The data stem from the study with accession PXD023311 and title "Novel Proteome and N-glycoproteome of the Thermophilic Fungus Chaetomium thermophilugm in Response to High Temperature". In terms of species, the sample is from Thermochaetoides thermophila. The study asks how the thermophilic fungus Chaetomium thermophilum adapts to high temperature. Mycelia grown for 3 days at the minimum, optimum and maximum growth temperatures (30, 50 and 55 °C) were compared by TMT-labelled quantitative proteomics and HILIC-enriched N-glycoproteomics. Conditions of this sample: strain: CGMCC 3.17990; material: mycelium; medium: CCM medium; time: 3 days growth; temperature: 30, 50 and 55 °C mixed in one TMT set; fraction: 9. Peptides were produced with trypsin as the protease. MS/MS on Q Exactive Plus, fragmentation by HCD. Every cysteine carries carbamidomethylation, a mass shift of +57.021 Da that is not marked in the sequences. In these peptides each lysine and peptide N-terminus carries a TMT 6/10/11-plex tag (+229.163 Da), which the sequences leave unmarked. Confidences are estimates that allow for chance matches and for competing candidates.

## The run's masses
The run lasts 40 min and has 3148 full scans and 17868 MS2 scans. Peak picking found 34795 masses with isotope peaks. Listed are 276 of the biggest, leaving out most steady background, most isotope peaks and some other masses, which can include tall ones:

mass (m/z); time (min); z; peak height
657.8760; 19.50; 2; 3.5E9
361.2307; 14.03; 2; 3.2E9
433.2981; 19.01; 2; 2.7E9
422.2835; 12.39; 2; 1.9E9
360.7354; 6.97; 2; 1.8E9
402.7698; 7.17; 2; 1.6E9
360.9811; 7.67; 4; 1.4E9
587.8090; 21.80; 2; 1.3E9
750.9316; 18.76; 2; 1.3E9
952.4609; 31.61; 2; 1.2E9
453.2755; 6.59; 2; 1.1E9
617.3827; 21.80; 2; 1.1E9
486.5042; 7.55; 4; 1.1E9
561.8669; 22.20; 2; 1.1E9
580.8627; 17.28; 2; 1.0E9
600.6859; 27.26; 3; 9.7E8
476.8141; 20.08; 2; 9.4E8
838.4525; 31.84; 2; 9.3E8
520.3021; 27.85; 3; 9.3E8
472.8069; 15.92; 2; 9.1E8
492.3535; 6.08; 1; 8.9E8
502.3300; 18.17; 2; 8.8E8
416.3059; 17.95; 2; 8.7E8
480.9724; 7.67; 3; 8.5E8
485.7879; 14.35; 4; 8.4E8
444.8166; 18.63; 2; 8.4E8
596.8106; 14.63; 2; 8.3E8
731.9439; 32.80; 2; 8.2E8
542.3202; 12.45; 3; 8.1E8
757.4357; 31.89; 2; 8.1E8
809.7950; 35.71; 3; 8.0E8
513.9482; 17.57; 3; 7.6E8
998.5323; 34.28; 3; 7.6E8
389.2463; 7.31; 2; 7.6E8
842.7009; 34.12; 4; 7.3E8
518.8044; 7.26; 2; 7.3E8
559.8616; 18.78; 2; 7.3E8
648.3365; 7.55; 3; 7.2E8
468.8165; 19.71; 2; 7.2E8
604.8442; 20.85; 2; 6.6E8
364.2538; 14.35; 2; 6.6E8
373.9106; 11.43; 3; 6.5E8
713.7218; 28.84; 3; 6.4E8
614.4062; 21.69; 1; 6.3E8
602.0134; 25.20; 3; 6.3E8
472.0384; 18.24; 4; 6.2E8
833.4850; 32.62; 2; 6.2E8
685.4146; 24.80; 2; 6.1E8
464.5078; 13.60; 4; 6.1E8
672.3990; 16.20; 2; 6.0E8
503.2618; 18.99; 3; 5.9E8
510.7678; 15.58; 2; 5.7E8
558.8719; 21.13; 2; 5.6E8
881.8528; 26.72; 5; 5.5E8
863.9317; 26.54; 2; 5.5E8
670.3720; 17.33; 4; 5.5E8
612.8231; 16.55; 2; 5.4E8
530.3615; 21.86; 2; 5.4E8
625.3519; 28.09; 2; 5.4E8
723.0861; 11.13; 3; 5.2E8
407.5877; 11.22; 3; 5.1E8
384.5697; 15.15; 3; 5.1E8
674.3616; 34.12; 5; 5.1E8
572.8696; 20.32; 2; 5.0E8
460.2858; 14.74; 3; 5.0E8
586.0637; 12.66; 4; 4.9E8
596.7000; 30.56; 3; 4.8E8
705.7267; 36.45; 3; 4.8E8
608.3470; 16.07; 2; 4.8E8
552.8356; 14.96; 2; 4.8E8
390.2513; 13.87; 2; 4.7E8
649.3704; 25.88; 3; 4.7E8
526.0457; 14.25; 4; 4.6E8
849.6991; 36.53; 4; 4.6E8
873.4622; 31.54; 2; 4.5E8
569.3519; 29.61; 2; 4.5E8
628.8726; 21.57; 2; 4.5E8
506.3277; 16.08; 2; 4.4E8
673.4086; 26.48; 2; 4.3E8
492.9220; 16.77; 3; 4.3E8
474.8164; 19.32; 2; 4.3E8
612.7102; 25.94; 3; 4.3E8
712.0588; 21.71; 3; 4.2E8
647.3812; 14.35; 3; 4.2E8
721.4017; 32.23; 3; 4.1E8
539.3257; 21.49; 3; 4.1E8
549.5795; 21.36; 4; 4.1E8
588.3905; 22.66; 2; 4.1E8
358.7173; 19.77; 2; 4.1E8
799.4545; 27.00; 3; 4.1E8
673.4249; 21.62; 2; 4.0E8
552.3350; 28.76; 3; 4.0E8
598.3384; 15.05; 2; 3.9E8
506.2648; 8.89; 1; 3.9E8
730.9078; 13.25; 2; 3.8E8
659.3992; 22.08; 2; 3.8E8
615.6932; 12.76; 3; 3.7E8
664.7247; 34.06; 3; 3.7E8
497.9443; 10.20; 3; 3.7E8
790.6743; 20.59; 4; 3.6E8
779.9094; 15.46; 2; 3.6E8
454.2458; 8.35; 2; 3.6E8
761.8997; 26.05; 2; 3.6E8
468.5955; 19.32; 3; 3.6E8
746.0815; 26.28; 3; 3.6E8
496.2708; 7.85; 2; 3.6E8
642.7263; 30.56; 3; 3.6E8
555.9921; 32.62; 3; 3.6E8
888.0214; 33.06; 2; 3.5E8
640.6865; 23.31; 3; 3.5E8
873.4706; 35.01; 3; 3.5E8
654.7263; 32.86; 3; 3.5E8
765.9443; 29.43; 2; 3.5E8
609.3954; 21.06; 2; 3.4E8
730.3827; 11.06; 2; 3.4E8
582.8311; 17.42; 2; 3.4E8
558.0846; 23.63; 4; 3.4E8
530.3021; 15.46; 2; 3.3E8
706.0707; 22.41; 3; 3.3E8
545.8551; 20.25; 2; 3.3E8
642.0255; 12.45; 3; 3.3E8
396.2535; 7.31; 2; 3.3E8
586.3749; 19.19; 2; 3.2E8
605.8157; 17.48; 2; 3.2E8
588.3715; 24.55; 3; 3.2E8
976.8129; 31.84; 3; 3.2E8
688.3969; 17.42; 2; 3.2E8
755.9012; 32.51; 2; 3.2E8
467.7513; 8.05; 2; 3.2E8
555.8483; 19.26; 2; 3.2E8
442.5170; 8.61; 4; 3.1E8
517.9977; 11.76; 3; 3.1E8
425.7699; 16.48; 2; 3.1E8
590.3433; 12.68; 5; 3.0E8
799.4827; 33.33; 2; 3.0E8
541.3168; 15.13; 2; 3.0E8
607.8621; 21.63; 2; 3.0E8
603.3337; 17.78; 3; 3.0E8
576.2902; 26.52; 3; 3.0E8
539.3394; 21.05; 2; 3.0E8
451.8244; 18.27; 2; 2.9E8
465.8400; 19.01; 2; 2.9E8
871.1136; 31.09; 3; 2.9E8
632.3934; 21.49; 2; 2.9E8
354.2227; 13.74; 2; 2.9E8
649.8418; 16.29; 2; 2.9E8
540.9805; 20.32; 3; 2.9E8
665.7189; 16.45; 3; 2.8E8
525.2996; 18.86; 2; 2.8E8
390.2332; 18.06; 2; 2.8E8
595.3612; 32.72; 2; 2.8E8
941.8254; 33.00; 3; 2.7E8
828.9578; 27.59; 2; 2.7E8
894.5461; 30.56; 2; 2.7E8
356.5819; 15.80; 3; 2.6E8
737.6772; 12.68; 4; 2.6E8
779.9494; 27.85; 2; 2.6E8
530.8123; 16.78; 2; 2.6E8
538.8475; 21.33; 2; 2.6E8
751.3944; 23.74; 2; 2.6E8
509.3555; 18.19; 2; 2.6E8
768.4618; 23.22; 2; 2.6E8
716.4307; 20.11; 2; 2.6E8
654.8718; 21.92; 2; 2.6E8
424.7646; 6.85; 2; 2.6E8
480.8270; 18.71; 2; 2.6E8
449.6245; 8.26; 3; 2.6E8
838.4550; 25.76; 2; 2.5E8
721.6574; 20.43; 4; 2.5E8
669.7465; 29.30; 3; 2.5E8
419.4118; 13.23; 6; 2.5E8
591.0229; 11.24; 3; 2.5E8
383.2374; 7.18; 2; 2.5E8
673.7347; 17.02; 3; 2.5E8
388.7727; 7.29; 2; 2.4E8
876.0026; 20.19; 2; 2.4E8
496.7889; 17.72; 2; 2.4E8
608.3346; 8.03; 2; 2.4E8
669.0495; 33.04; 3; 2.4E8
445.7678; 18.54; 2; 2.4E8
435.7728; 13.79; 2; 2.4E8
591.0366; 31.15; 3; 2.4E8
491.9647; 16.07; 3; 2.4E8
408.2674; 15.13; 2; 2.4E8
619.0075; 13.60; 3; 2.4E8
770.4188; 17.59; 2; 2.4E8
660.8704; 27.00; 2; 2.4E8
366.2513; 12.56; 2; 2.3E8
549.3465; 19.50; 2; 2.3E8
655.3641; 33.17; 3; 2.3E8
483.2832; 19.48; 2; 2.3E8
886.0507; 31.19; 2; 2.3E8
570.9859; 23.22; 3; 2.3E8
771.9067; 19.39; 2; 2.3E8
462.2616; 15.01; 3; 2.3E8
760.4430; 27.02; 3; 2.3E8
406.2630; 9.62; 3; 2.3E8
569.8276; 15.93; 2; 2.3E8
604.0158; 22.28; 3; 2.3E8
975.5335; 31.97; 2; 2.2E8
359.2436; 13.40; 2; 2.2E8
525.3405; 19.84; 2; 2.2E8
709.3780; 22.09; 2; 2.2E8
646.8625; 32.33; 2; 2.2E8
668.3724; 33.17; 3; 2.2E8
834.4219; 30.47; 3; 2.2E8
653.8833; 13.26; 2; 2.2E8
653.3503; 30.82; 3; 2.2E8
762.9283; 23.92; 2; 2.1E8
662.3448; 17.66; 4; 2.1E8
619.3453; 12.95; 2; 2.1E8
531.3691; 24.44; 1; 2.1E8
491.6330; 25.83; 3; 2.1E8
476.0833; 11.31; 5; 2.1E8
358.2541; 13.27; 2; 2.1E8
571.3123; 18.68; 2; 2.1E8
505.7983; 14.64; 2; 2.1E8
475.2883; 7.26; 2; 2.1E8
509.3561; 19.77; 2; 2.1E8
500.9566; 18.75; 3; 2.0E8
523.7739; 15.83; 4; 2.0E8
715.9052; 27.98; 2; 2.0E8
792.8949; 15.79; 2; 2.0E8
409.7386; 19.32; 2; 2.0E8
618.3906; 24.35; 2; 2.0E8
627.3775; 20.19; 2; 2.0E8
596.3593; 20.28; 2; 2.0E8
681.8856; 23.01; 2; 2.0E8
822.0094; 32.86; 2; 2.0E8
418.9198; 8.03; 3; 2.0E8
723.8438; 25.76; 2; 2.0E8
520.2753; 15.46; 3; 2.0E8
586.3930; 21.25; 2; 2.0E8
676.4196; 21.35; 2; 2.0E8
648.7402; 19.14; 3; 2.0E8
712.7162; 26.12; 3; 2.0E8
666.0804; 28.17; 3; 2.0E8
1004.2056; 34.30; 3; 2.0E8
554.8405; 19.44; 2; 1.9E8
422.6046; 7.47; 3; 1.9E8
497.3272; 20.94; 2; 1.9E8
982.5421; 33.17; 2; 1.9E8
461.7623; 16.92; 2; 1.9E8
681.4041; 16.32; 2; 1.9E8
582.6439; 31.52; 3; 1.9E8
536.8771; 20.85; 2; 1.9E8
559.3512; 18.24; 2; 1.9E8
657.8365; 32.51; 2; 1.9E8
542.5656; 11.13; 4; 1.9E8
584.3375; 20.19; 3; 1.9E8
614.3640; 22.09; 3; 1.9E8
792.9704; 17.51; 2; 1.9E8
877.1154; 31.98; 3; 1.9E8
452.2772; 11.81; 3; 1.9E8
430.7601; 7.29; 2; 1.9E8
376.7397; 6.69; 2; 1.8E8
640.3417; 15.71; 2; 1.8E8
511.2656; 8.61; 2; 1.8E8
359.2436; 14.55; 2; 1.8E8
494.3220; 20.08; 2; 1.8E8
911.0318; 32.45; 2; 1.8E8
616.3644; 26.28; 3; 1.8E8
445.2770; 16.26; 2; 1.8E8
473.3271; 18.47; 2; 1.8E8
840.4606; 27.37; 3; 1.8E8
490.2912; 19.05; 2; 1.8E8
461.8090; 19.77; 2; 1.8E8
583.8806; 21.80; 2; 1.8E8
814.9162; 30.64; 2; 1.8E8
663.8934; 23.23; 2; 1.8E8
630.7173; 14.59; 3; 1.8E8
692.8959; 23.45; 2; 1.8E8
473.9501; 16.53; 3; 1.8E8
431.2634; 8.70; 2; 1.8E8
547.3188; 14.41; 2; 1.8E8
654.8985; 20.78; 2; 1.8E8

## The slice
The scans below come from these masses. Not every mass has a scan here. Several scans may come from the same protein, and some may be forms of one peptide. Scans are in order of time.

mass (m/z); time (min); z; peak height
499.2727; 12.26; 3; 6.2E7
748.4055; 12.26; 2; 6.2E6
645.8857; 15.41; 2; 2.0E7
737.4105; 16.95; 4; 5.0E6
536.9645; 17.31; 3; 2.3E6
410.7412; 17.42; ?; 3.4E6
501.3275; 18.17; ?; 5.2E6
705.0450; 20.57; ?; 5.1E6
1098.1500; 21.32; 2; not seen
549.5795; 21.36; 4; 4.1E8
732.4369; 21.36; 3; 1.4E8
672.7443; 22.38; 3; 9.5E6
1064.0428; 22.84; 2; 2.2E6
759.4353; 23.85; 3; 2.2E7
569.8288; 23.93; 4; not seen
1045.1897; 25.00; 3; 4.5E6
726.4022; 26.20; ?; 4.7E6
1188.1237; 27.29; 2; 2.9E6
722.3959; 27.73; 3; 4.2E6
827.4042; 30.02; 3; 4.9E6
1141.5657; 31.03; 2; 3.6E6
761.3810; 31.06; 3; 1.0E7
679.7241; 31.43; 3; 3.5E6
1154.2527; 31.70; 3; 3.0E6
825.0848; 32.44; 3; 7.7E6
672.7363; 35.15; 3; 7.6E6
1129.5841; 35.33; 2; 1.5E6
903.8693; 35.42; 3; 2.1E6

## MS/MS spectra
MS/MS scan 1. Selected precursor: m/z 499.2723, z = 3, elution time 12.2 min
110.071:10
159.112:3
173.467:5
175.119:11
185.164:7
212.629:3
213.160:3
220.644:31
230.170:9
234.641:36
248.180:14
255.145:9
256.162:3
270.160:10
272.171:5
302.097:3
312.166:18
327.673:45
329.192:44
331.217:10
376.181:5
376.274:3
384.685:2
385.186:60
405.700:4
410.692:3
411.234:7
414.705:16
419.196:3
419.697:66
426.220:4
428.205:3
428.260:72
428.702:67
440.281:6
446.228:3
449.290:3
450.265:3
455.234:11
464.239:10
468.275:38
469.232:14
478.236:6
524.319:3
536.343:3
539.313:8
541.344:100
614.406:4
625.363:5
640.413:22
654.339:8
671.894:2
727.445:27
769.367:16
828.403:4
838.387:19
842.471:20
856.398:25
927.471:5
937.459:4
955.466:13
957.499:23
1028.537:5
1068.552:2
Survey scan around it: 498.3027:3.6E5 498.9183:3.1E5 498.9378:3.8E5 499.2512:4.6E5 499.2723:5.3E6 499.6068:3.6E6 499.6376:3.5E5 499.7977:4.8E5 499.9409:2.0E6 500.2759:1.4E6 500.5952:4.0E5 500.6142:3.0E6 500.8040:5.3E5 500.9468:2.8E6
Putative peptide: THADDSVLVGPR
Probability correct: 0.99
Ion assignments:
H immonium	110.071
y1	175.119
internal VL-CO	185.164
internal VL	213.160
cleaved tag	230.170
b2++	234.641
y2-NH3	255.145
b3++	270.160
y2	272.171
internal ADD	302.097
y3-NH3	312.166
b4++	327.673
y3	329.192
b1	331.217
b5-H2O++	376.181
b5++	385.186
y4-NH3	411.234
b6-H2O++	419.697
y4	428.260
b6++	428.702
a2	440.281
b2-H2O	450.265
b2	468.275
b7-H2O++	469.232
b7++	478.236
y5-NH3	524.319
b3	539.313
y5	541.344
y6	640.413
b4	654.339
y7	727.445
b5	769.367
a6	828.403
b6-H2O	838.387
y8	842.471
b6	856.398
a7	927.471
b7-H2O	937.459
b7	955.466
y9	957.499
y10	1028.537
b8	1068.552

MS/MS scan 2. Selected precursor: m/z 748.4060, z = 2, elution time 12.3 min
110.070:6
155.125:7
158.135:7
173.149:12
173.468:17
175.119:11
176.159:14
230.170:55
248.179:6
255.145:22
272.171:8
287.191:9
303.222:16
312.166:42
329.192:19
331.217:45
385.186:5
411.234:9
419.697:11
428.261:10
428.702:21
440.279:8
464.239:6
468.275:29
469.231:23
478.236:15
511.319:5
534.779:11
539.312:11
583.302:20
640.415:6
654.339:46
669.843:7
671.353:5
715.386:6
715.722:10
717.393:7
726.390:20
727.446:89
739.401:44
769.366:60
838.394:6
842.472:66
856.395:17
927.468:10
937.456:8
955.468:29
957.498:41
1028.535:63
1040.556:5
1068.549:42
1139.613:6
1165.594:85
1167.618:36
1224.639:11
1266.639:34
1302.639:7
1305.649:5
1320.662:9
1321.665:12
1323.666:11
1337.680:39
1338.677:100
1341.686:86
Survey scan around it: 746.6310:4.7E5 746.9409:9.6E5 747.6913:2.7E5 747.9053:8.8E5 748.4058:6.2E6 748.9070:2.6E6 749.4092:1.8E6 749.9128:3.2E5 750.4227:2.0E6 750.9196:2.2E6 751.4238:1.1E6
The same neutral mass as scan 1, at another charge and at about the same time. Shared peaks include that scan's y2, y3, y4, y6, y7, y8, y9 and y10.
Putative peptide: THADDSVLVGPR
Probability correct: 0.99
Ion assignments:
H immonium	110.070
y1	175.119
cleaved tag	230.170
y2-NH3	255.145
y2	272.171
a1	303.222
y3-NH3	312.166
y3	329.192
b1	331.217
y4-NH3	411.234
b6-H2O++	419.697
y4	428.261
b6++	428.702
a2	440.279
b2	468.275
b7-H2O++	469.231
b7++	478.236
a3	511.319
b8++	534.779
b3	539.312
y11++	583.302
y6	640.415
b4	654.339
y7	727.446
precursor-H2O++	739.401
b5	769.366
b6-H2O	838.394
y8	842.472
b6	856.395
a7	927.468
b7-H2O	937.456
b7	955.468
y9	957.498
y10	1028.535
a8	1040.556
b8	1068.549
y11	1165.594
b9	1167.618
b10	1224.639

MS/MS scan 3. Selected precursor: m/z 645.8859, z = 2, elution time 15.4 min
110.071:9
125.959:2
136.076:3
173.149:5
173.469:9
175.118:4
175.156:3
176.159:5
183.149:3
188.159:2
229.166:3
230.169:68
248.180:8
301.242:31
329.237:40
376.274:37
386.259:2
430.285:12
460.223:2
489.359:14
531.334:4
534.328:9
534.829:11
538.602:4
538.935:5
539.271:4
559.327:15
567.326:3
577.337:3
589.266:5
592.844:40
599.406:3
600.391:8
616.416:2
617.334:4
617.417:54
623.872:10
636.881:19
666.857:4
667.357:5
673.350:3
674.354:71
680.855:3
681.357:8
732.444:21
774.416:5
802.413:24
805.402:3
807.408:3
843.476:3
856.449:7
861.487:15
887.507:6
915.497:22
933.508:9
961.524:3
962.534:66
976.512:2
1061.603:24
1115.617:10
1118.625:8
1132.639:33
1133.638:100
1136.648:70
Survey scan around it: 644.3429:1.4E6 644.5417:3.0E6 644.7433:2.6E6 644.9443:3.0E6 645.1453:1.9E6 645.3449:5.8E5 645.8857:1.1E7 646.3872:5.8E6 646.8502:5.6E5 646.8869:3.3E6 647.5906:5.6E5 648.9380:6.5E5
Putative peptide: VTEDQLK
Probability correct: 0.99
Ion assignments:
cleaved tag	230.169
a1	301.242
b1	329.237
y1	376.274
b2	430.285
y2	489.359
a3	531.334
b3	559.327
y3-H2O	599.406
y3-NH3	600.391
y3	617.417
precursor-H2O++	636.881
b4	674.354
y4	732.444
a5	774.416
b5	802.413
y5-H2O	843.476
y5	861.487
a6	887.507
b6	915.497
y6	962.534

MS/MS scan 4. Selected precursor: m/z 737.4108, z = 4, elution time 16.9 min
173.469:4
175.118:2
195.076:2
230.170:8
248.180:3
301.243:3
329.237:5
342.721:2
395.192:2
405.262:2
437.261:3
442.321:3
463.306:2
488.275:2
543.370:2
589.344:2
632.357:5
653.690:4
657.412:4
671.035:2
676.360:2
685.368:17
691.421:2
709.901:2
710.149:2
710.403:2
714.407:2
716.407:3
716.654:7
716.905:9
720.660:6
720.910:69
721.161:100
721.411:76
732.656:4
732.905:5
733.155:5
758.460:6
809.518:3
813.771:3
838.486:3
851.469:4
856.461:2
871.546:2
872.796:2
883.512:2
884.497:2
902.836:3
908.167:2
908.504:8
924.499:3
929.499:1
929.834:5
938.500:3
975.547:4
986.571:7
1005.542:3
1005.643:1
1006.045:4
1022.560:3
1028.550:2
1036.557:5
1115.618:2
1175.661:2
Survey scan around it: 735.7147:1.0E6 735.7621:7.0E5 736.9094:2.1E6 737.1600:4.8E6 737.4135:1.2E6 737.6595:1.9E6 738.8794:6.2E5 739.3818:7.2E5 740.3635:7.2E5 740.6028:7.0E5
Putative peptide: VITNTLDENECKPVPPM[Oxidation]KR selected as M+2
Probability correct: 0.90
Ion assignments:
y1	175.118
cleaved tag	230.170
a1	301.243
b1	329.237
y5-CH4SO++	405.262
y5++	437.261
b2	442.321
b3	543.370
y12+++	653.690
b4	657.412
precursor-CH4SO++++	720.910
precursor-CH4SO++++ isotope	721.161
precursor-CH4SO++++ 2nd isotope	721.411
precursor-NH3++++	732.656
precursor-NH3++++ isotope	732.905
precursor-NH3++++ 2nd isotope	733.155
b5	758.460
y5-CH4SO	809.518
b6	871.546
y18+++	872.796
b12-H2O++	929.499
b12++	938.500
b7	986.571
y7-CH4SO	1005.643
b14++	1036.557
b8	1115.618

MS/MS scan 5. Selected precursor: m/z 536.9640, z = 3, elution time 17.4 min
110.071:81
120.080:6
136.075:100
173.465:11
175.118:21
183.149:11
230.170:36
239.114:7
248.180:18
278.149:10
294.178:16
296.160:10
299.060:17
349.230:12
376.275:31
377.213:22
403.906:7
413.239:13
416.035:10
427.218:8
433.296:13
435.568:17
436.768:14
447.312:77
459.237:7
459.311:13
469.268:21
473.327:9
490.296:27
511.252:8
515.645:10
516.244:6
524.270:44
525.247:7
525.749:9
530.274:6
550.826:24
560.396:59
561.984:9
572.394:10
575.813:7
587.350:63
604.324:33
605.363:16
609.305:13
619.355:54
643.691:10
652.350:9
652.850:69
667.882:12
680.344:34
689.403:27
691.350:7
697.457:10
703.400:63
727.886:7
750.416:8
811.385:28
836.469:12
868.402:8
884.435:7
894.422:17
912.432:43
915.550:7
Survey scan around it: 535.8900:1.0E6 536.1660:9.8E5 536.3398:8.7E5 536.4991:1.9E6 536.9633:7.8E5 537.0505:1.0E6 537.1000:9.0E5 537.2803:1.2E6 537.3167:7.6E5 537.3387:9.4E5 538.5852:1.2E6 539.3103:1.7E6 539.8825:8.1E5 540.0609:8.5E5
Putative peptide: YSEAMTHLAK
Probability correct: 0.99
Ion assignments:
H immonium	110.071
Y immonium	136.075
cleaved tag	230.170
y4++	349.230
y1	376.275
y8+++	377.213
y2	447.312
b7-H2O++	516.244
b7++	525.247
b7++ isotope	525.749
y3	560.396
b3	609.305
a4	652.350
b4	680.344
y4	697.457
b5	811.385
a6	884.435
b6-H2O	894.422
b6	912.432

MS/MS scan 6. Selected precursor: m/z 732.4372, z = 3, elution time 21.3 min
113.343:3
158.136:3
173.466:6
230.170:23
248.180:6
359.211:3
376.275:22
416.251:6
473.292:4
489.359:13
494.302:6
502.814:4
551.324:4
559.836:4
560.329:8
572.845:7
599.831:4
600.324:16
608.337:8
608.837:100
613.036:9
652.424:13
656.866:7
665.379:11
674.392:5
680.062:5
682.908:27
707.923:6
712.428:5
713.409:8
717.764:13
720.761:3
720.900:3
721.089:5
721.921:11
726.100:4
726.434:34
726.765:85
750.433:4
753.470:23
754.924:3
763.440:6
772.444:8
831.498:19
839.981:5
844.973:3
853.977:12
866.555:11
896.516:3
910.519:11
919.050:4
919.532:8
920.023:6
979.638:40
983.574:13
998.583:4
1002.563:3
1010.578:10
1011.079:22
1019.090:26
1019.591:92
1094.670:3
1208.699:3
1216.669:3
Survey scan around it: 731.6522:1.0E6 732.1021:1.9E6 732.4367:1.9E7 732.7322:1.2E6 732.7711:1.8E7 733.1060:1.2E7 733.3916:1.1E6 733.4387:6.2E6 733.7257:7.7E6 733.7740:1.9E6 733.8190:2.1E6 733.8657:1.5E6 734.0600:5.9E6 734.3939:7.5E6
Putative peptide: EKDRNDLITYLK
Probability correct: 0.99
Ion assignments:
cleaved tag	230.170
b1	359.211
y1	376.275
b3++	416.251
internal KD	473.292
y2	489.359
b4++	494.302
b5++	551.324
b6-H2O++	599.831
b6-NH3++	600.324
b6++	608.837
y11+++	613.036
y3	652.424
b7-NH3++	656.866
b7++	665.379
y9-NH3++	674.392
y9++	682.908
b8-NH3++	713.409
b8++	721.921
precursor-H2O+++	726.434
precursor-NH3+++	726.765
y4	753.470
b9-H2O++	763.440
b9++	772.444
b3	831.498
b10-H2O++	844.973
b10++	853.977
y5	866.555
b11++	910.519
y11++	919.050
y6	979.638
y7	1094.670
y8	1208.699
b6	1216.669

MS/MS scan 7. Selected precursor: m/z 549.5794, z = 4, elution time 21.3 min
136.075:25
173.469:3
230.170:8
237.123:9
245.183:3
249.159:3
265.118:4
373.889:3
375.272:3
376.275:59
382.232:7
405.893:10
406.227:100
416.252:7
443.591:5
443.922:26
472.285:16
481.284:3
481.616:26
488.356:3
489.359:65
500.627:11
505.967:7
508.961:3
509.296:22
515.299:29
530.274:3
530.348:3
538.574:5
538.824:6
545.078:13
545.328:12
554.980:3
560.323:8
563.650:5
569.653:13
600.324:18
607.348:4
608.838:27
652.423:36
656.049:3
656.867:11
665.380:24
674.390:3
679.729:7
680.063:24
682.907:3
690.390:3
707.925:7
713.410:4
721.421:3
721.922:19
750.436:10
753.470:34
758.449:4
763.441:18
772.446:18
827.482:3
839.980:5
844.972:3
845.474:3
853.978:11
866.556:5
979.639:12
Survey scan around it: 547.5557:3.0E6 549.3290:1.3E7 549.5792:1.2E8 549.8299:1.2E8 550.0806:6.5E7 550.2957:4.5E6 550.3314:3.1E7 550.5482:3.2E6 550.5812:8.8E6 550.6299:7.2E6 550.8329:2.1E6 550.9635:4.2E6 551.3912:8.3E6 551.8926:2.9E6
Same neutral mass as scan 6, in a different charge state and at about the same time. Recurring here: that scan's b10++, y1, y2, y3, y4, y5, y6 and y9++.
Putative peptide: EKDRNDLITYLK
Probability correct: 0.99
Ion assignments:
Y immonium	136.075
cleaved tag	230.170
internal TY-CO	237.123
y2++	245.183
internal TY	265.118
y1	376.275
b6+++	406.227
b3++	416.252
b7+++	443.922
b8+++	481.616
y2	489.359
b9+++	515.299
precursor-H2O++++	545.078
precursor-NH3++++	545.328
b10+++	569.653
b6-NH3++	600.324
b11+++	607.348
b6++	608.838
y3	652.423
b7-NH3++	656.867
b7++	665.380
y9-NH3++	674.390
y9++	682.907
b8-NH3++	713.410
b8++	721.922
y4	753.470
b9-H2O++	763.441
b9++	772.446
b10-H2O++	844.972
b10-H2O++ isotope	845.474
b10++	853.978
y5	866.556
y6	979.639

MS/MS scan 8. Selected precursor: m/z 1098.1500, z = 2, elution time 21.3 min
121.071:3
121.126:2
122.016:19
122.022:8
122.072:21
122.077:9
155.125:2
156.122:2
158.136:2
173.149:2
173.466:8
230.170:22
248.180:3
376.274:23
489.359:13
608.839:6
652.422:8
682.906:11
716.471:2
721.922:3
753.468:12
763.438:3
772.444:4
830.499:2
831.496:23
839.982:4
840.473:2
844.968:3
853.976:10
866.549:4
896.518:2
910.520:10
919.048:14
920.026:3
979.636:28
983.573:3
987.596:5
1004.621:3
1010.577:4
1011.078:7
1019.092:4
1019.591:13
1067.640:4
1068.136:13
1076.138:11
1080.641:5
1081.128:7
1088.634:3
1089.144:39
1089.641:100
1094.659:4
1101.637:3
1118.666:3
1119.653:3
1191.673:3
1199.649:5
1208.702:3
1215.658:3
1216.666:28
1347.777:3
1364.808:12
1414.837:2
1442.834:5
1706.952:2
The same neutral mass as scan 7, at another charge and at about the same time. Recurring here: scan 7's b10++, y1, y2, y3, y4, y5, y6 and y9++.
Putative peptide: EKDRNDLITYLK
Probability correct: 0.99
Ion assignments:
cleaved tag	230.170
y1	376.274
y2	489.359
b6++	608.839
y3	652.422
y9++	682.906
b2	716.471
b8++	721.922
y4	753.468
b9-H2O++	763.438
b9++	772.444
b3	831.496
b10-H2O++	844.968
b10++	853.976
y5	866.549
b11++	910.520
y11++	919.048
y6	979.636
b4	987.596
precursor-H2O++	1089.144
precursor-NH3++	1089.641
y7	1094.659
b5	1101.637
y8-NH3	1191.673
b6-NH3	1199.649
y8	1208.702
b6	1216.666
y9-NH3	1347.777
y9	1364.808
a8	1414.837
b8	1442.834
b10	1706.952

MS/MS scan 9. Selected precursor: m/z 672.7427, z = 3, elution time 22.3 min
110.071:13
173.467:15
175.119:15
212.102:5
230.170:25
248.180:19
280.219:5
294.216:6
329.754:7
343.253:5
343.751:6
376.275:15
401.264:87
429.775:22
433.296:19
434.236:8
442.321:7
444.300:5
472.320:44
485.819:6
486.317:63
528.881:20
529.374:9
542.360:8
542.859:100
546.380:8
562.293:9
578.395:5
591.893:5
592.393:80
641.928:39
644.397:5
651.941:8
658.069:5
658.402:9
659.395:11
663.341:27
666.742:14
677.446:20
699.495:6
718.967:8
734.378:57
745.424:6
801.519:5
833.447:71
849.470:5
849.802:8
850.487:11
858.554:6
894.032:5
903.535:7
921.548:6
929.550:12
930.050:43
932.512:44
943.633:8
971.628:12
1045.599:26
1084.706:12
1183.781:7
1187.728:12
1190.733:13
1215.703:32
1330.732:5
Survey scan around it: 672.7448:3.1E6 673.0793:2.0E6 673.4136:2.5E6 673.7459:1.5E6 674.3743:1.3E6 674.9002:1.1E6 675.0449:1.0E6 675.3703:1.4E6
Putative peptide: KVDGILVVATQSTAR
Probability correct: 0.99
Ion assignments:
y1	175.119
cleaved tag	230.170
b1++	294.216
b2++	343.751
b3++	401.264
b4++	429.775
y4	434.236
b5++	486.317
b6++	542.859
y5	562.293
b7++	592.393
b8++	641.928
y6	663.341
precursor-H2O+++	666.742
b9++	677.446
b10-H2O++	718.967
y7	734.378
b3	801.519
y8	833.447
b14++	921.548
y9	932.512
a5	943.633
b5	971.628
y10	1045.599
b6	1084.706
b7	1183.781
y12	1215.703
y13	1330.732

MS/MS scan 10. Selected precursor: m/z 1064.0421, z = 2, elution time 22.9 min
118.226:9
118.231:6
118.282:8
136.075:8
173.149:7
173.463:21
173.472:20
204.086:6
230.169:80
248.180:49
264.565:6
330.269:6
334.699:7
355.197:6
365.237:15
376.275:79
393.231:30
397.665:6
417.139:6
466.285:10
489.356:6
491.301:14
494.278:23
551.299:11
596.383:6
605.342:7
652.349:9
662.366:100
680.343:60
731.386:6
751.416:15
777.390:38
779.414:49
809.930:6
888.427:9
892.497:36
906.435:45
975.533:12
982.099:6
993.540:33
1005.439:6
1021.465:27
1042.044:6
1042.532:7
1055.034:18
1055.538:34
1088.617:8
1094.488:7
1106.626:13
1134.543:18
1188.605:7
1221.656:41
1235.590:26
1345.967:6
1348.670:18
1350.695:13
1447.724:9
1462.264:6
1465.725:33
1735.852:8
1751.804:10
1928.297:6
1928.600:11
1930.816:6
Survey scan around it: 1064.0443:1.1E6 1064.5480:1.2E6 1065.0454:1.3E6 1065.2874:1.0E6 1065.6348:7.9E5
Putative peptide: YTGEVLTIDEN[Deamidated]GNDK
Probability correct: 0.99
Ion assignments:
Y immonium	136.075
cleaved tag	230.169
a1	365.237
y1	376.275
b1	393.231
a2	466.285
y2	491.301
b2	494.278
b3	551.299
y3	605.342
a4	652.349
y4	662.366
b4	680.343
a5	751.416
y5	777.390
b5	779.414
y6-H2O	888.427
b6	892.497
y6	906.435
b7-H2O	975.533
b7	993.540
y7	1021.465
precursor-H2O++	1055.034
precursor-NH3++	1055.538
b8-H2O	1088.617
b8	1106.626
y8	1134.543
b9	1221.656
y9	1235.590
y10	1348.670
b10	1350.695
y11	1447.724
b11	1465.725
b14	1751.804

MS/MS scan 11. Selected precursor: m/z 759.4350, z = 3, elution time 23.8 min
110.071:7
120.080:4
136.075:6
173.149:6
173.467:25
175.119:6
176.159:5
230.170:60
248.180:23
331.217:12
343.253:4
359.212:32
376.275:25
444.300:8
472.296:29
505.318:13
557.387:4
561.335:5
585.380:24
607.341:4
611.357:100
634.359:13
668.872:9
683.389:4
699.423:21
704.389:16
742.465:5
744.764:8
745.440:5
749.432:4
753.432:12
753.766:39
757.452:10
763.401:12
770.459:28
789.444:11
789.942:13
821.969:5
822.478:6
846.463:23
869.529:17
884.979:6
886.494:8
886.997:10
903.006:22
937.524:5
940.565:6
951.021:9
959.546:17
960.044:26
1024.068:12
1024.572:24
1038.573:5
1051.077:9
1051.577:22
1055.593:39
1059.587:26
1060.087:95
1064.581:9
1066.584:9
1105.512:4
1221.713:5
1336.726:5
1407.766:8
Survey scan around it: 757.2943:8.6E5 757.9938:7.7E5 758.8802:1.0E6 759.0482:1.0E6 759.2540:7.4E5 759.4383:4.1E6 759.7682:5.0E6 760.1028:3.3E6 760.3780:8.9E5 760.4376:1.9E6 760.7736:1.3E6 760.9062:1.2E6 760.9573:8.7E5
Putative peptide: ELLNAVADTKEEEK
Probability correct: 0.99
Ion assignments:
cleaved tag	230.170
a1	331.217
b1	359.212
y1	376.275
a2	444.300
b2	472.296
y2	505.318
a3	557.387
b3	585.380
y6++	611.357
y3	634.359
y7++	668.872
b4	699.423
y8++	704.389
a5	742.465
precursor-H2O+++	753.432
precursor-NH3+++	753.766
b10++	757.452
y4	763.401
b5	770.459
y10++	789.444
y10++ isotope	789.942
b11++	821.969
b11++ isotope	822.478
y11++	846.463
b6	869.529
b12++	886.494
b12++ isotope	886.997
y12++	903.006
b7	940.565
b13++	951.021
y13++	959.546
y13++ isotope	960.044
b8-NH3	1038.573
b8	1055.593
y6	1221.713
y7	1336.726
y8	1407.766

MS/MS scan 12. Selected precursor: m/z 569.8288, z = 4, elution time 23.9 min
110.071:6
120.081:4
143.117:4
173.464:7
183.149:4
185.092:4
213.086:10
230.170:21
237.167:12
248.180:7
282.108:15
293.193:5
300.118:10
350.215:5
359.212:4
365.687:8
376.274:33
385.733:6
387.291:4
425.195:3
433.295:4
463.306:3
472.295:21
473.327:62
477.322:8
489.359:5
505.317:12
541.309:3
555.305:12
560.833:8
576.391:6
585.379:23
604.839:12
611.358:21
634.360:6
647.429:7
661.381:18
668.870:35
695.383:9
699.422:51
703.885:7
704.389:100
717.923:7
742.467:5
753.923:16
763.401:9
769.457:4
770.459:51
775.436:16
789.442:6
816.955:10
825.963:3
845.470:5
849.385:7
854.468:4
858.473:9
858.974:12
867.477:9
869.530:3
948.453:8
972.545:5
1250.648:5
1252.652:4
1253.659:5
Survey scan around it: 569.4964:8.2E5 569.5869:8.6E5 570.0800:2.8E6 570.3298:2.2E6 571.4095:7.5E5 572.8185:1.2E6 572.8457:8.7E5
The same neutral mass as scan 11, in a different charge state and at about the same time. Recurring here: that scan's y1, y2, y3, y4, y6++, y7++, y8++ and y10++.
Putative peptide: ELLNAVADTKEEEK
Probability correct: 0.99
Ion assignments:
cleaved tag	230.170
b1	359.212
y1	376.274
b2	472.295
y2	505.317
y5++	560.833
b3	585.379
y6++	611.358
y3	634.360
y7++	668.870
y8-H2O++	695.383
b4	699.422
y8++	704.389
a5	742.467
y9++	753.923
y4	763.401
b5	770.459
y10++	789.442
b6	869.530

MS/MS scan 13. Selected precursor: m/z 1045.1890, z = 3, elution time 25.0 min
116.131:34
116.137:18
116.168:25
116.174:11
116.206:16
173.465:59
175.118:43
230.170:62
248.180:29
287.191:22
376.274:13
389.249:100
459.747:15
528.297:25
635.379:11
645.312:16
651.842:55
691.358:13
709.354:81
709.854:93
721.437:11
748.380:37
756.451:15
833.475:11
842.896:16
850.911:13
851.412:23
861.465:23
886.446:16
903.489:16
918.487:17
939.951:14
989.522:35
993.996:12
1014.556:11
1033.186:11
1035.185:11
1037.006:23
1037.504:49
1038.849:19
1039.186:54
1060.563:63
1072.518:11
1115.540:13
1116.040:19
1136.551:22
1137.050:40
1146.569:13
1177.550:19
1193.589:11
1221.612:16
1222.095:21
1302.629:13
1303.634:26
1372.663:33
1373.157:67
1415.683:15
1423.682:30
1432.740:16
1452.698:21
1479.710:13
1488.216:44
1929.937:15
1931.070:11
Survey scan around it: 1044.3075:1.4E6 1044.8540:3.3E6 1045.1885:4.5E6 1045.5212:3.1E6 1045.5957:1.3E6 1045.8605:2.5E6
Putative peptide: GPGSYGIGAAPFGAPADDRNEQSALDTIR selected as M+1
Probability correct: 0.99
Ion assignments:
y1	175.118
cleaved tag	230.170
b1	287.191
y3	389.249
b4	528.297
y11++	651.842
b5	691.358
y12++	709.354
y12++ isotope	709.854
b6	748.380
a7	833.475
y15++	850.911
y15++ isotope	851.412
b7	861.465
y8	903.489
b8	918.487
b9	989.522
b19++	993.996
y19++	1037.006
y19++ isotope	1037.504
precursor-H2O+++	1038.849
precursor-NH3+++	1039.186
b10	1060.563
y20++	1072.518
b21++	1115.540
b21++ isotope	1116.040
y22++	1136.551
y22++ isotope	1137.050
y10	1146.569
y24++	1221.612
b26++	1372.663
b26++ isotope	1373.157
y28++	1423.682
b14	1432.740
b28++	1479.710

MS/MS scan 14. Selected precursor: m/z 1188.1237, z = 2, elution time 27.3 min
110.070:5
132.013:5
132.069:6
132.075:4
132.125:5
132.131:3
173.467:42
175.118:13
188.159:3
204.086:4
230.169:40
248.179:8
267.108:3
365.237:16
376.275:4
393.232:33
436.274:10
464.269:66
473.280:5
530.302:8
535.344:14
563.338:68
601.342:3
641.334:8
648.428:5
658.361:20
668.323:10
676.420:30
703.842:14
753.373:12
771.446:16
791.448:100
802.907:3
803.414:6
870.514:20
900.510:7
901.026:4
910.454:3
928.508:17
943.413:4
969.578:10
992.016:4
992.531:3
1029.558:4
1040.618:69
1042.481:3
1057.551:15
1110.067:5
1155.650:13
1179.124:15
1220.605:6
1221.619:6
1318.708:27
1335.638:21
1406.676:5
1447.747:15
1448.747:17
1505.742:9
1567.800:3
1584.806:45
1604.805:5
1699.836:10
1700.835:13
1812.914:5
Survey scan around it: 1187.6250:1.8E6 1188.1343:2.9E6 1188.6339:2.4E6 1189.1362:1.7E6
Putative peptide: YAVIDHEYDAVVIGAGGAGLR
Probability correct: 0.99
Ion assignments:
H immonium	110.070
y1	175.118
cleaved tag	230.169
internal HE	267.108
a1	365.237
b1	393.232
a2	436.274
b2	464.269
y5	473.280
y6	530.302
a3	535.344
b3	563.338
y7	601.342
y8-NH3	641.334
a4	648.428
y8	658.361
b4	676.420
b10++	703.842
b11++	753.373
y9	771.446
b5	791.448
b12++	802.907
b12++ isotope	803.414
y10	870.514
a6	900.510
b6	928.508
y11	969.578
y20++	992.016
a7	1029.558
y12	1040.618
b7	1057.551
y13	1155.650
precursor-H2O++	1179.124
b8	1220.605
b8 isotope	1221.619
y14	1318.708
b9	1335.638
b10	1406.676
y15	1447.747
y15 isotope	1448.747
b11	1505.742
y16	1584.806
b12	1604.805
y17	1699.836
y17 isotope	1700.835
y18	1812.914

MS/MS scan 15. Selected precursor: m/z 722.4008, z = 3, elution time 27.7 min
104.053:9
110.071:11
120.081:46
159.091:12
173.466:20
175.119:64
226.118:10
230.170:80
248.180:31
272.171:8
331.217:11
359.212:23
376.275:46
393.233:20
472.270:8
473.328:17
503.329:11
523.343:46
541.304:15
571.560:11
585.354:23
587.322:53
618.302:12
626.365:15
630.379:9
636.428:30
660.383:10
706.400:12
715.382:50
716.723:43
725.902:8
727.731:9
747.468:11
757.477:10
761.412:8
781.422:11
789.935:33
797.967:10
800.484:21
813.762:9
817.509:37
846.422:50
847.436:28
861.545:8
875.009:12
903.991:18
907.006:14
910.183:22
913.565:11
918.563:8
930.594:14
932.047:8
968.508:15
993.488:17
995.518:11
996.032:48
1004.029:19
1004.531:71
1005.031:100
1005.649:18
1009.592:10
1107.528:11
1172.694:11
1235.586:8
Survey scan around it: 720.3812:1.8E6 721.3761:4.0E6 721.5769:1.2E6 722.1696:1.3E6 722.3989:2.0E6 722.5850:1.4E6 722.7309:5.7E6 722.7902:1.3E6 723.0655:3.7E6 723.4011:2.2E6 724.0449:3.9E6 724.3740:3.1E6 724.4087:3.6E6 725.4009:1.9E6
Putative peptide: EIDQMFNQIGIKDR
Probability correct: 0.90
Ion assignments:
M immonium	104.053
F immonium	120.081
y1	175.119
cleaved tag	230.170
a1	331.217
b1	359.212
b3	587.322
y3-NH3	630.379
y9++	660.383
b4	715.382
precursor-NH3+++	716.723
y10++	725.902
y11-NH3++	781.422
y11++	789.935
y5-NH3	800.484
y5	817.509
b5	846.422
y12++	847.436
y13++	903.991
y6-NH3	913.565
y6	930.594
b6	993.488
b13++	996.032
b7	1107.528
y8	1172.694
b8	1235.586

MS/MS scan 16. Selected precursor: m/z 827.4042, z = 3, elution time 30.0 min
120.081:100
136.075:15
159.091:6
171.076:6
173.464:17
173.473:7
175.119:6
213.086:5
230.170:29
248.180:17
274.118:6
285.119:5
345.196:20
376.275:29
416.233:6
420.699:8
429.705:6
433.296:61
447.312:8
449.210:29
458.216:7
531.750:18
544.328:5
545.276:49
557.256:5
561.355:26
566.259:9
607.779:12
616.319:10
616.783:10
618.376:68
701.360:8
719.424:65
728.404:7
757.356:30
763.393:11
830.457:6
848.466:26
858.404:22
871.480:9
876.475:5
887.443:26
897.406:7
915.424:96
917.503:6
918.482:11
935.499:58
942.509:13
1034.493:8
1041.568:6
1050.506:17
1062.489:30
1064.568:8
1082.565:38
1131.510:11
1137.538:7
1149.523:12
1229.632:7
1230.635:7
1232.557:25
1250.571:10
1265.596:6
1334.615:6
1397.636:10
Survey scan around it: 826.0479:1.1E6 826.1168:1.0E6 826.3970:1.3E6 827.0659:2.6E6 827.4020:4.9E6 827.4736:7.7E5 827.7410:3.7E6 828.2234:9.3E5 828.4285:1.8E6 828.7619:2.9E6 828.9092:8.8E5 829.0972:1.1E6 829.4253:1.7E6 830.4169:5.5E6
Putative peptide: N[Deamidated]AEPDTGFSTFFSETGQGK selected as M+1
Probability correct: 0.90
Ion assignments:
F immonium	120.081
internal PD	213.086
cleaved tag	230.170
b1	345.196
y1	376.275
b2	416.233
y2	433.296
y3-NH3	544.328
b3	545.276
y3	561.355
y4	618.376
y5	719.424
b5	757.356
y6-H2O	830.457
y6	848.466
b6	858.404
b7-H2O	897.406
b7	915.424
y7	935.499
a8	1034.493
b8	1062.489
y8	1082.565
b9-H2O	1131.510
b9	1149.523
y9	1229.632
y9 isotope	1230.635
b10-H2O	1232.557
b10	1250.571
b11	1397.636

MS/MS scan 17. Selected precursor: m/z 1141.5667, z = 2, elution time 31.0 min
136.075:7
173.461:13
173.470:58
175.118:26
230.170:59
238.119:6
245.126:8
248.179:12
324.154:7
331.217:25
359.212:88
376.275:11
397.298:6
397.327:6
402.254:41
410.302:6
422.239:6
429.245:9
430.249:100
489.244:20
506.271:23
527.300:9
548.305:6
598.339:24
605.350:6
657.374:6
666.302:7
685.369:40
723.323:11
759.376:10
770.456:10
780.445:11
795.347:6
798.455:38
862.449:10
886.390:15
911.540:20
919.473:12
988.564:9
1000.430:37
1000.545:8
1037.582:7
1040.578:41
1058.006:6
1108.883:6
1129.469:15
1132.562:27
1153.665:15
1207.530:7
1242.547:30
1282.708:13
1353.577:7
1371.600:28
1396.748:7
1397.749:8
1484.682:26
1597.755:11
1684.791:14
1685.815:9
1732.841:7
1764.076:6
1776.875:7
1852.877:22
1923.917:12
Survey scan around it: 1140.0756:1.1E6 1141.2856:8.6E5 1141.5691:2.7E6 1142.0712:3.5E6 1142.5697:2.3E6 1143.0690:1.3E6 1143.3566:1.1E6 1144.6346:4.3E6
Putative peptide: EAPASIIELENYGCPFSR
Probability correct: 0.99
Ion assignments:
Y immonium	136.075
y1	175.118
cleaved tag	230.170
y2-NH3	245.126
a1	331.217
b1	359.212
a2	402.254
b2	430.249
y4-NH3	489.244
y4	506.271
b3	527.300
b4	598.339
a5	657.374
y5	666.302
b5	685.369
y6	723.323
a6	770.456
b6-H2O	780.445
b6	798.455
y7	886.390
b7	911.540
y8	1000.430
b8	1040.578
y9	1129.469
precursor-H2O++	1132.562
b9	1153.665
y10	1242.547
b10	1282.708
y11-H2O	1353.577
y11	1371.600
b11	1396.748
b11 isotope	1397.749
y12	1484.682
y13	1597.755
y14	1684.791
b14	1776.875
y16	1852.877
y17	1923.917

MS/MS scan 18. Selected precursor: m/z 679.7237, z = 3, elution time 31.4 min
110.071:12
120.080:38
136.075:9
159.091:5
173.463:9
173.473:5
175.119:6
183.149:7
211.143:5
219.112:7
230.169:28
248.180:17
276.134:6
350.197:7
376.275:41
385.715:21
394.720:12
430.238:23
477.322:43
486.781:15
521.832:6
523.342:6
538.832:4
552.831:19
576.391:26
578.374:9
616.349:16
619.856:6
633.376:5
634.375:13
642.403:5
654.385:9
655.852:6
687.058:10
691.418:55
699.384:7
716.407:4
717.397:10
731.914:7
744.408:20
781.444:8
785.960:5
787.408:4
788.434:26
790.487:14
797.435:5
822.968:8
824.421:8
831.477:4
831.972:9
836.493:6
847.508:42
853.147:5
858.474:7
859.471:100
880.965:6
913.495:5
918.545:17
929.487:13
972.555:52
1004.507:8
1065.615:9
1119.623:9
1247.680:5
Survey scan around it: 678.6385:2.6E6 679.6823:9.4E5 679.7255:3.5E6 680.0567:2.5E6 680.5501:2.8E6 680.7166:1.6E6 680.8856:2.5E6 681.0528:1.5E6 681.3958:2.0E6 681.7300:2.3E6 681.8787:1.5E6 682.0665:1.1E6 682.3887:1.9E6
Putative peptide: GISETAAIFAGVDVTK
Probability correct: 0.99
Ion assignments:
F immonium	120.080
internal FA	219.112
cleaved tag	230.169
internal FAG	276.134
y1	376.275
y2	477.322
y3	576.391
b4	616.349
y4	691.418
b5-H2O	699.384
b5	717.397
b6	788.434
y5	790.487
a7	831.477
y6	847.508
b7	859.471
y7	918.545
b8	972.555
y8	1065.615
b9	1119.623
b11	1247.680

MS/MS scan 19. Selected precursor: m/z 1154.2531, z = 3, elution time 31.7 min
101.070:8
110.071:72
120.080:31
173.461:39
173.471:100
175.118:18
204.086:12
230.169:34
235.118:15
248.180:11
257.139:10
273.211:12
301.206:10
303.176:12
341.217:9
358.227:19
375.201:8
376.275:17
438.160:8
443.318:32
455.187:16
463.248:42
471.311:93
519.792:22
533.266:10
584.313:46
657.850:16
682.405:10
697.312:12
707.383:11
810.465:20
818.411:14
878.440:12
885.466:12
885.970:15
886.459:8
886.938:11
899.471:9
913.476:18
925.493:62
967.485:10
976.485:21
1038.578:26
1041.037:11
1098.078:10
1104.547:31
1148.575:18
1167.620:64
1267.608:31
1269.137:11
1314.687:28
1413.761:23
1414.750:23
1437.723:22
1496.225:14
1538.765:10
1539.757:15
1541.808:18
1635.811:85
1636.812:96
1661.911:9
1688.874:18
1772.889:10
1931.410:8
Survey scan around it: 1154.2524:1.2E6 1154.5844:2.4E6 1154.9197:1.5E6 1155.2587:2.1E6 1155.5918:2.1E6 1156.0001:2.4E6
Putative peptide: AGLPNQDLEFVQFHPTGIYGAGCLITEGAR
Probability correct: 0.99
Ion assignments:
Q immonium	101.070
H immonium	110.071
F immonium	120.080
y1	175.118
cleaved tag	230.169
internal HP	235.118
a1	273.211
b1	301.206
y3	303.176
b2	358.227
internal FVQ	375.201
a3	443.318
internal PNQD	455.187
b3	471.311
y5	533.266
b5	682.405
internal PNQDLE	697.312
b6	810.465
y16++	818.411
y17++	886.938
b14++	913.476
b7	925.493
y9	976.485
b8	1038.578
b17++	1041.037
y11	1104.547
precursor-NH3+++	1148.575
b9	1167.620
y12	1267.608
b10	1314.687
b11	1413.761
y14	1437.723
y15	1538.765
y15 isotope	1539.757
b12	1541.808
y16	1635.811
y16 isotope	1636.812
b13	1688.874
y17	1772.889

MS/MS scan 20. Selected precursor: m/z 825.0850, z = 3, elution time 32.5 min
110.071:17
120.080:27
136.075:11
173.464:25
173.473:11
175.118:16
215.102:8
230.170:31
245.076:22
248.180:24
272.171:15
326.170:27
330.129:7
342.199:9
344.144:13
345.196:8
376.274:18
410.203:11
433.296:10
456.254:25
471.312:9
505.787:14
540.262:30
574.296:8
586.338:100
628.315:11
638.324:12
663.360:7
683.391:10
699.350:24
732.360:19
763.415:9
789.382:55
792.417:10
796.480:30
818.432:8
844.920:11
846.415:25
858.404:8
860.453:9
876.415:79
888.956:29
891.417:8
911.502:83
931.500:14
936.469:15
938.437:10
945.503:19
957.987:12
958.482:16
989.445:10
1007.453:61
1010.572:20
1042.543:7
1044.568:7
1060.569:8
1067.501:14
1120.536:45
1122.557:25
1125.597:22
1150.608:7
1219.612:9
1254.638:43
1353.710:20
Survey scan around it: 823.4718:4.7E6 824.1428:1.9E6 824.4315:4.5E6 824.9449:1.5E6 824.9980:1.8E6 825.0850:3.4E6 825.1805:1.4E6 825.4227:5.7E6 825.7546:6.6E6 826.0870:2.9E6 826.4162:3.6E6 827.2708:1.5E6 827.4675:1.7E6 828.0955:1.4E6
Putative peptide: AGLDPLDVDEVIMSGGTSNTPR
Probability correct: 0.99
Ion assignments:
y1	175.118
internal DV	215.102
cleaved tag	230.170
internal DE	245.076
y2	272.171
internal LDP	326.170
internal DVD	330.129
internal EVI	342.199
internal VDE	344.144
b3	471.312
internal PLDVD	540.262
y5	574.296
b4	586.338
b5	683.391
y7	732.360
y8	789.382
b6	796.480
y9-H2O	858.404
y9	876.415
b7	911.502
y10-H2O	989.445
y10	1007.453
b8	1010.572
y11	1120.536
b9	1125.597
y12	1219.612
b10	1254.638
b11	1353.710

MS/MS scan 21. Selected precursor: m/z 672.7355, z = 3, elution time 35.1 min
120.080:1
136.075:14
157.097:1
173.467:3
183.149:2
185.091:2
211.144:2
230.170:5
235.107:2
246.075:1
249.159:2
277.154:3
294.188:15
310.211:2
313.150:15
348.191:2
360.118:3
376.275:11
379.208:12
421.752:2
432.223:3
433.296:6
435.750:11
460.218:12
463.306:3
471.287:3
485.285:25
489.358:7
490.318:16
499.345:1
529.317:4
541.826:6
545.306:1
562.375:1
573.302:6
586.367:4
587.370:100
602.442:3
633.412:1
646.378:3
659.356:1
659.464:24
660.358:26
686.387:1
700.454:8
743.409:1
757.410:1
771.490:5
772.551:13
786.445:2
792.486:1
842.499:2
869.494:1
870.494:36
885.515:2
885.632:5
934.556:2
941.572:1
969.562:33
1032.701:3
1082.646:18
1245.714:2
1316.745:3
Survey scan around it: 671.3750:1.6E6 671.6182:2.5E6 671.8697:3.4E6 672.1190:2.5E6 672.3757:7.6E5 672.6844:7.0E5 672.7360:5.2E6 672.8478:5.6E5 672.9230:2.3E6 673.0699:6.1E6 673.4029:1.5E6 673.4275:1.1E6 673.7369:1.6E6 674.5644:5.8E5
Putative peptide: EGLMPLVLYALPGGK
Probability correct: 0.99
Ion assignments:
Y immonium	136.075
internal PL-CO	183.149
internal PL	211.144
cleaved tag	230.170
internal YA	235.107
internal LY-CO	249.159
internal LY	277.154
y4++	294.188
internal PLV	310.211
internal LYA	348.191
y1	376.275
y2	433.296
y3	490.318
b3	529.317
y4	587.370
b4	660.358
y5	700.454
b5	757.410
y6	771.490
a6	842.499
b6	870.494
y7	934.556
a7	941.572
b7	969.562
b8	1082.646
b9	1245.714
b10	1316.745

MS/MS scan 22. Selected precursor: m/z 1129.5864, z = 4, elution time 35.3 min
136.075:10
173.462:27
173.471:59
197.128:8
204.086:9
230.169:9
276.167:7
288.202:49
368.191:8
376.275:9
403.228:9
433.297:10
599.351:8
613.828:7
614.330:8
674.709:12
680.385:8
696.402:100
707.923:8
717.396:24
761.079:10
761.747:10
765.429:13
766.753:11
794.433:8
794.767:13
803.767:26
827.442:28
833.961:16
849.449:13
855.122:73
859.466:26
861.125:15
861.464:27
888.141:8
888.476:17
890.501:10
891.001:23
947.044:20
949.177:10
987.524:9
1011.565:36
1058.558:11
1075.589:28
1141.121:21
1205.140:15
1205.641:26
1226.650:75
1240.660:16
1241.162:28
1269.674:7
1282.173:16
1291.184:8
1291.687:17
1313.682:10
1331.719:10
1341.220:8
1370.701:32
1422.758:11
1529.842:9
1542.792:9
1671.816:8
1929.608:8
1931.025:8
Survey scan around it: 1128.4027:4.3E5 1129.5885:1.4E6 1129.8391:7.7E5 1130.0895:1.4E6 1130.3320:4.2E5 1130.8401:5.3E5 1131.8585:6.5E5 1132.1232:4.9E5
Putative peptide: TKEDLQQIDHILEQMQATVYETAGSPAAQYPPVDLR selected as M+1
Probability correct: 0.98
Ion assignments:
Y immonium	136.075
internal PV	197.128
cleaved tag	230.169
y2	288.202
internal PAAQ	368.191
y3	403.228
y5	599.351
y11++	613.828
y11++ isotope	614.330
b13+++	674.709
y6	696.402
b8++	707.923
b14+++	717.396
b15+++	761.079
b9++	765.429
b16+++	803.767
b17+++	827.442
b10++	833.961
y7	859.466
b18+++	861.125
b18+++ isotope	861.464
b11++	890.501
b11++ isotope	891.001
b12++	947.044
y8	987.524
b13++	1011.565
y9	1058.558
b14++	1075.589
b15++	1141.121
b16++	1205.140
b16++ isotope	1205.641
y11	1226.650
b17++	1240.660
b17++ isotope	1241.162
b18-H2O++	1282.173
b18++	1291.184
b18++ isotope	1291.687
y12	1313.682
b19-H2O++	1331.719
y13	1370.701
b9	1529.842
y15	1542.792
y16	1671.816

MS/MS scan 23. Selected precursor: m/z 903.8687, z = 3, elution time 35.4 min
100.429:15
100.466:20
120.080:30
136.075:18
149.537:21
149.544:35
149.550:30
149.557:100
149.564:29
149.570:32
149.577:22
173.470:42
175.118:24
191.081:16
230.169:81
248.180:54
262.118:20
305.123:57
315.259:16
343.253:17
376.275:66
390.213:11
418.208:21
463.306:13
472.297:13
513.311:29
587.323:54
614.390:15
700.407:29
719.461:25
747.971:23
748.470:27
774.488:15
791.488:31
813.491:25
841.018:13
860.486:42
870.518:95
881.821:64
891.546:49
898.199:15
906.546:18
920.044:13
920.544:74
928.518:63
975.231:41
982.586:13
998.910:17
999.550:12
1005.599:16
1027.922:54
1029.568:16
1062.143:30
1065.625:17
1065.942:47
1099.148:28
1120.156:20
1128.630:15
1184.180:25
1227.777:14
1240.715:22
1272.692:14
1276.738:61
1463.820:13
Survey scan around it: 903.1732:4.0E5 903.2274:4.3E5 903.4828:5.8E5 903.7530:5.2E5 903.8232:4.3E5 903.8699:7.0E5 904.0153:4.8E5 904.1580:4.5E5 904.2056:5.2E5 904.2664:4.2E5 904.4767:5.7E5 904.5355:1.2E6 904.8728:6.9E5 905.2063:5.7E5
Putative peptide: IEDLLDTVSGPIKPFLPAIGR
Probability correct: 0.99
Ion assignments:
F immonium	120.080
y1	175.118
cleaved tag	230.169
a1	315.259
b1	343.253
b2	472.297
y5	513.311
b3	587.323
y9++	614.390
b4	700.407
y11++	719.461
y12++	747.971
y12++ isotope	748.470
y13++	791.488
b5	813.491
y14++	841.018
y8	870.518
y15++	891.546
precursor-NH3+++	898.199
b13++	920.544
b6	928.518
y17++	1005.599
b7	1029.568
y18++	1062.143
b16++	1099.148
b8	1128.630
y20++	1184.180
y9	1227.777
b10	1272.692

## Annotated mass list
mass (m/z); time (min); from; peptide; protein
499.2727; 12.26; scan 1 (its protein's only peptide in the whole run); THADDSVLVGPR; C2H2-type domain-containing protein (G0S5Z1) (rests on one peptide)
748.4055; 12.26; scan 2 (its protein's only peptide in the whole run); THADDSVLVGPR; C2H2-type domain-containing protein (G0S5Z1) (rests on one peptide)
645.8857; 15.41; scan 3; VTEDQLK; Uncharacterized protein (G0S1C6)
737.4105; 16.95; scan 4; VITNTLDENECKPVPPM[Oxidation]KR selected as M+2; Succinate dehydrogenase [ubiquinone] flavoprotein subunit, mitochondrial (G0SCP6)
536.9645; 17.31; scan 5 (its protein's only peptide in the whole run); YSEAMTHLAK; SET domain-containing protein (G0SC03) (rests on one peptide)
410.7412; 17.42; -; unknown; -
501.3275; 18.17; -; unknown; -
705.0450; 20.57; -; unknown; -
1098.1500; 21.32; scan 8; EKDRNDLITYLK; Cytochrome c (G0RZG2)
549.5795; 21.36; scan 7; EKDRNDLITYLK; Cytochrome c (G0RZG2)
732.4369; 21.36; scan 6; EKDRNDLITYLK; Cytochrome c (G0RZG2)
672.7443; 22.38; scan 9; KVDGILVVATQSTAR; Lethal giant larvae (Lgl)-like C-terminal domain-containing protein (G0S2D5)
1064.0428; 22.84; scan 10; YTGEVLTIDEN[Deamidated]GNDK; Succinate dehydrogenase [ubiquinone] flavoprotein subunit, mitochondrial (G0SCP6)
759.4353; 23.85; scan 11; ELLNAVADTKEEEK; Uncharacterized protein (G0S1C6)
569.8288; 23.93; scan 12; ELLNAVADTKEEEK; Uncharacterized protein (G0S1C6)
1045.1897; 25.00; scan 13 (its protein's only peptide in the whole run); GPGSYGIGAAPFGAPADDRNEQSALDTIR selected as M+1; Uncharacterized protein (G0SCK4) (rests on one peptide)
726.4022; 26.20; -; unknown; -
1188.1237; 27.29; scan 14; YAVIDHEYDAVVIGAGGAGLR; Succinate dehydrogenase [ubiquinone] flavoprotein subunit, mitochondrial (G0SCP6)
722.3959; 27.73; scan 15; EIDQMFNQIGIKDR; Succinate dehydrogenase [ubiquinone] flavoprotein subunit, mitochondrial (G0SCP6)
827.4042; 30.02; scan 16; N[Deamidated]AEPDTGFSTFFSETGQGK selected as M+1; Tubulin alpha chain (G0S1Y1)
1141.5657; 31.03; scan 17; EAPASIIELENYGCPFSR; Succinate dehydrogenase [ubiquinone] flavoprotein subunit, mitochondrial (G0SCP6)
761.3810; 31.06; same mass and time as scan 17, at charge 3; EAPASIIELENYGCPFSR; Succinate dehydrogenase [ubiquinone] flavoprotein subunit, mitochondrial (G0SCP6)
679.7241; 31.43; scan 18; GISETAAIFAGVDVTK; Succinate dehydrogenase [ubiquinone] flavoprotein subunit, mitochondrial (G0SCP6)
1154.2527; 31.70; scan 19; AGLPNQDLEFVQFHPTGIYGAGCLITEGAR; Succinate dehydrogenase [ubiquinone] flavoprotein subunit, mitochondrial (G0SCP6)
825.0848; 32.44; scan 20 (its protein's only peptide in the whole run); AGLDPLDVDEVIMSGGTSNTPR; Putative heat shock protein (G0RZX9) (rests on one peptide)
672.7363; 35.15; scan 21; EGLMPLVLYALPGGK; Lethal giant larvae (Lgl)-like C-terminal domain-containing protein (G0S2D5)
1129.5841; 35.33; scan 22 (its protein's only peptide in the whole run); TKEDLQQIDHILEQMQATVYETAGSPAAQYPPVDLR selected as M+1; C2H2-type domain-containing protein (G0S5Z1) (rests on one peptide)
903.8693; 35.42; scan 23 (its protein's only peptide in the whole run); IEDLLDTVSGPIKPFLPAIGR; Uncharacterized protein (G0SCK4) (rests on one peptide)

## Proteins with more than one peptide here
- Scans 1, 2 and 22: 2 peptides of C2H2-type domain-containing protein (CTHT_0025430, G0S5Z1, Chaetomium thermophilum). These scans cover residues 248-259 and 440-475 of its 715 residues.
- Scans 3, 11 and 12: 2 peptides of Uncharacterized protein (CTHT_0013120, G0S1C6, Chaetomium thermophilum). These scans cover residues 91-111 of its 130 residues.
- Scans 4, 10, 14, 15, 17, 18 and 19: 7 peptides of Succinate dehydrogenase [ubiquinone] flavoprotein subunit, mitochondrial (CTHT_0057970, G0SCP6, Chaetomium thermophilum). These scans cover residues 56-76, 146-163, 284-313, 383-398, 418-432, 543-556 and 629-647 of its 649 residues.
- Scans 9 and 21: 2 peptides of Lethal giant larvae (Lgl)-like C-terminal domain-containing protein (CTHT_0016850, G0S2D5, Chaetomium thermophilum). These scans cover residues 621-635 and 795-809 of its 1065 residues.
- Scans 13 and 23: 2 peptides of Uncharacterized protein (CTHT_0057550, G0SCK4, Chaetomium thermophilum). These scans cover residues 6-34 and 40-60 of its 300 residues.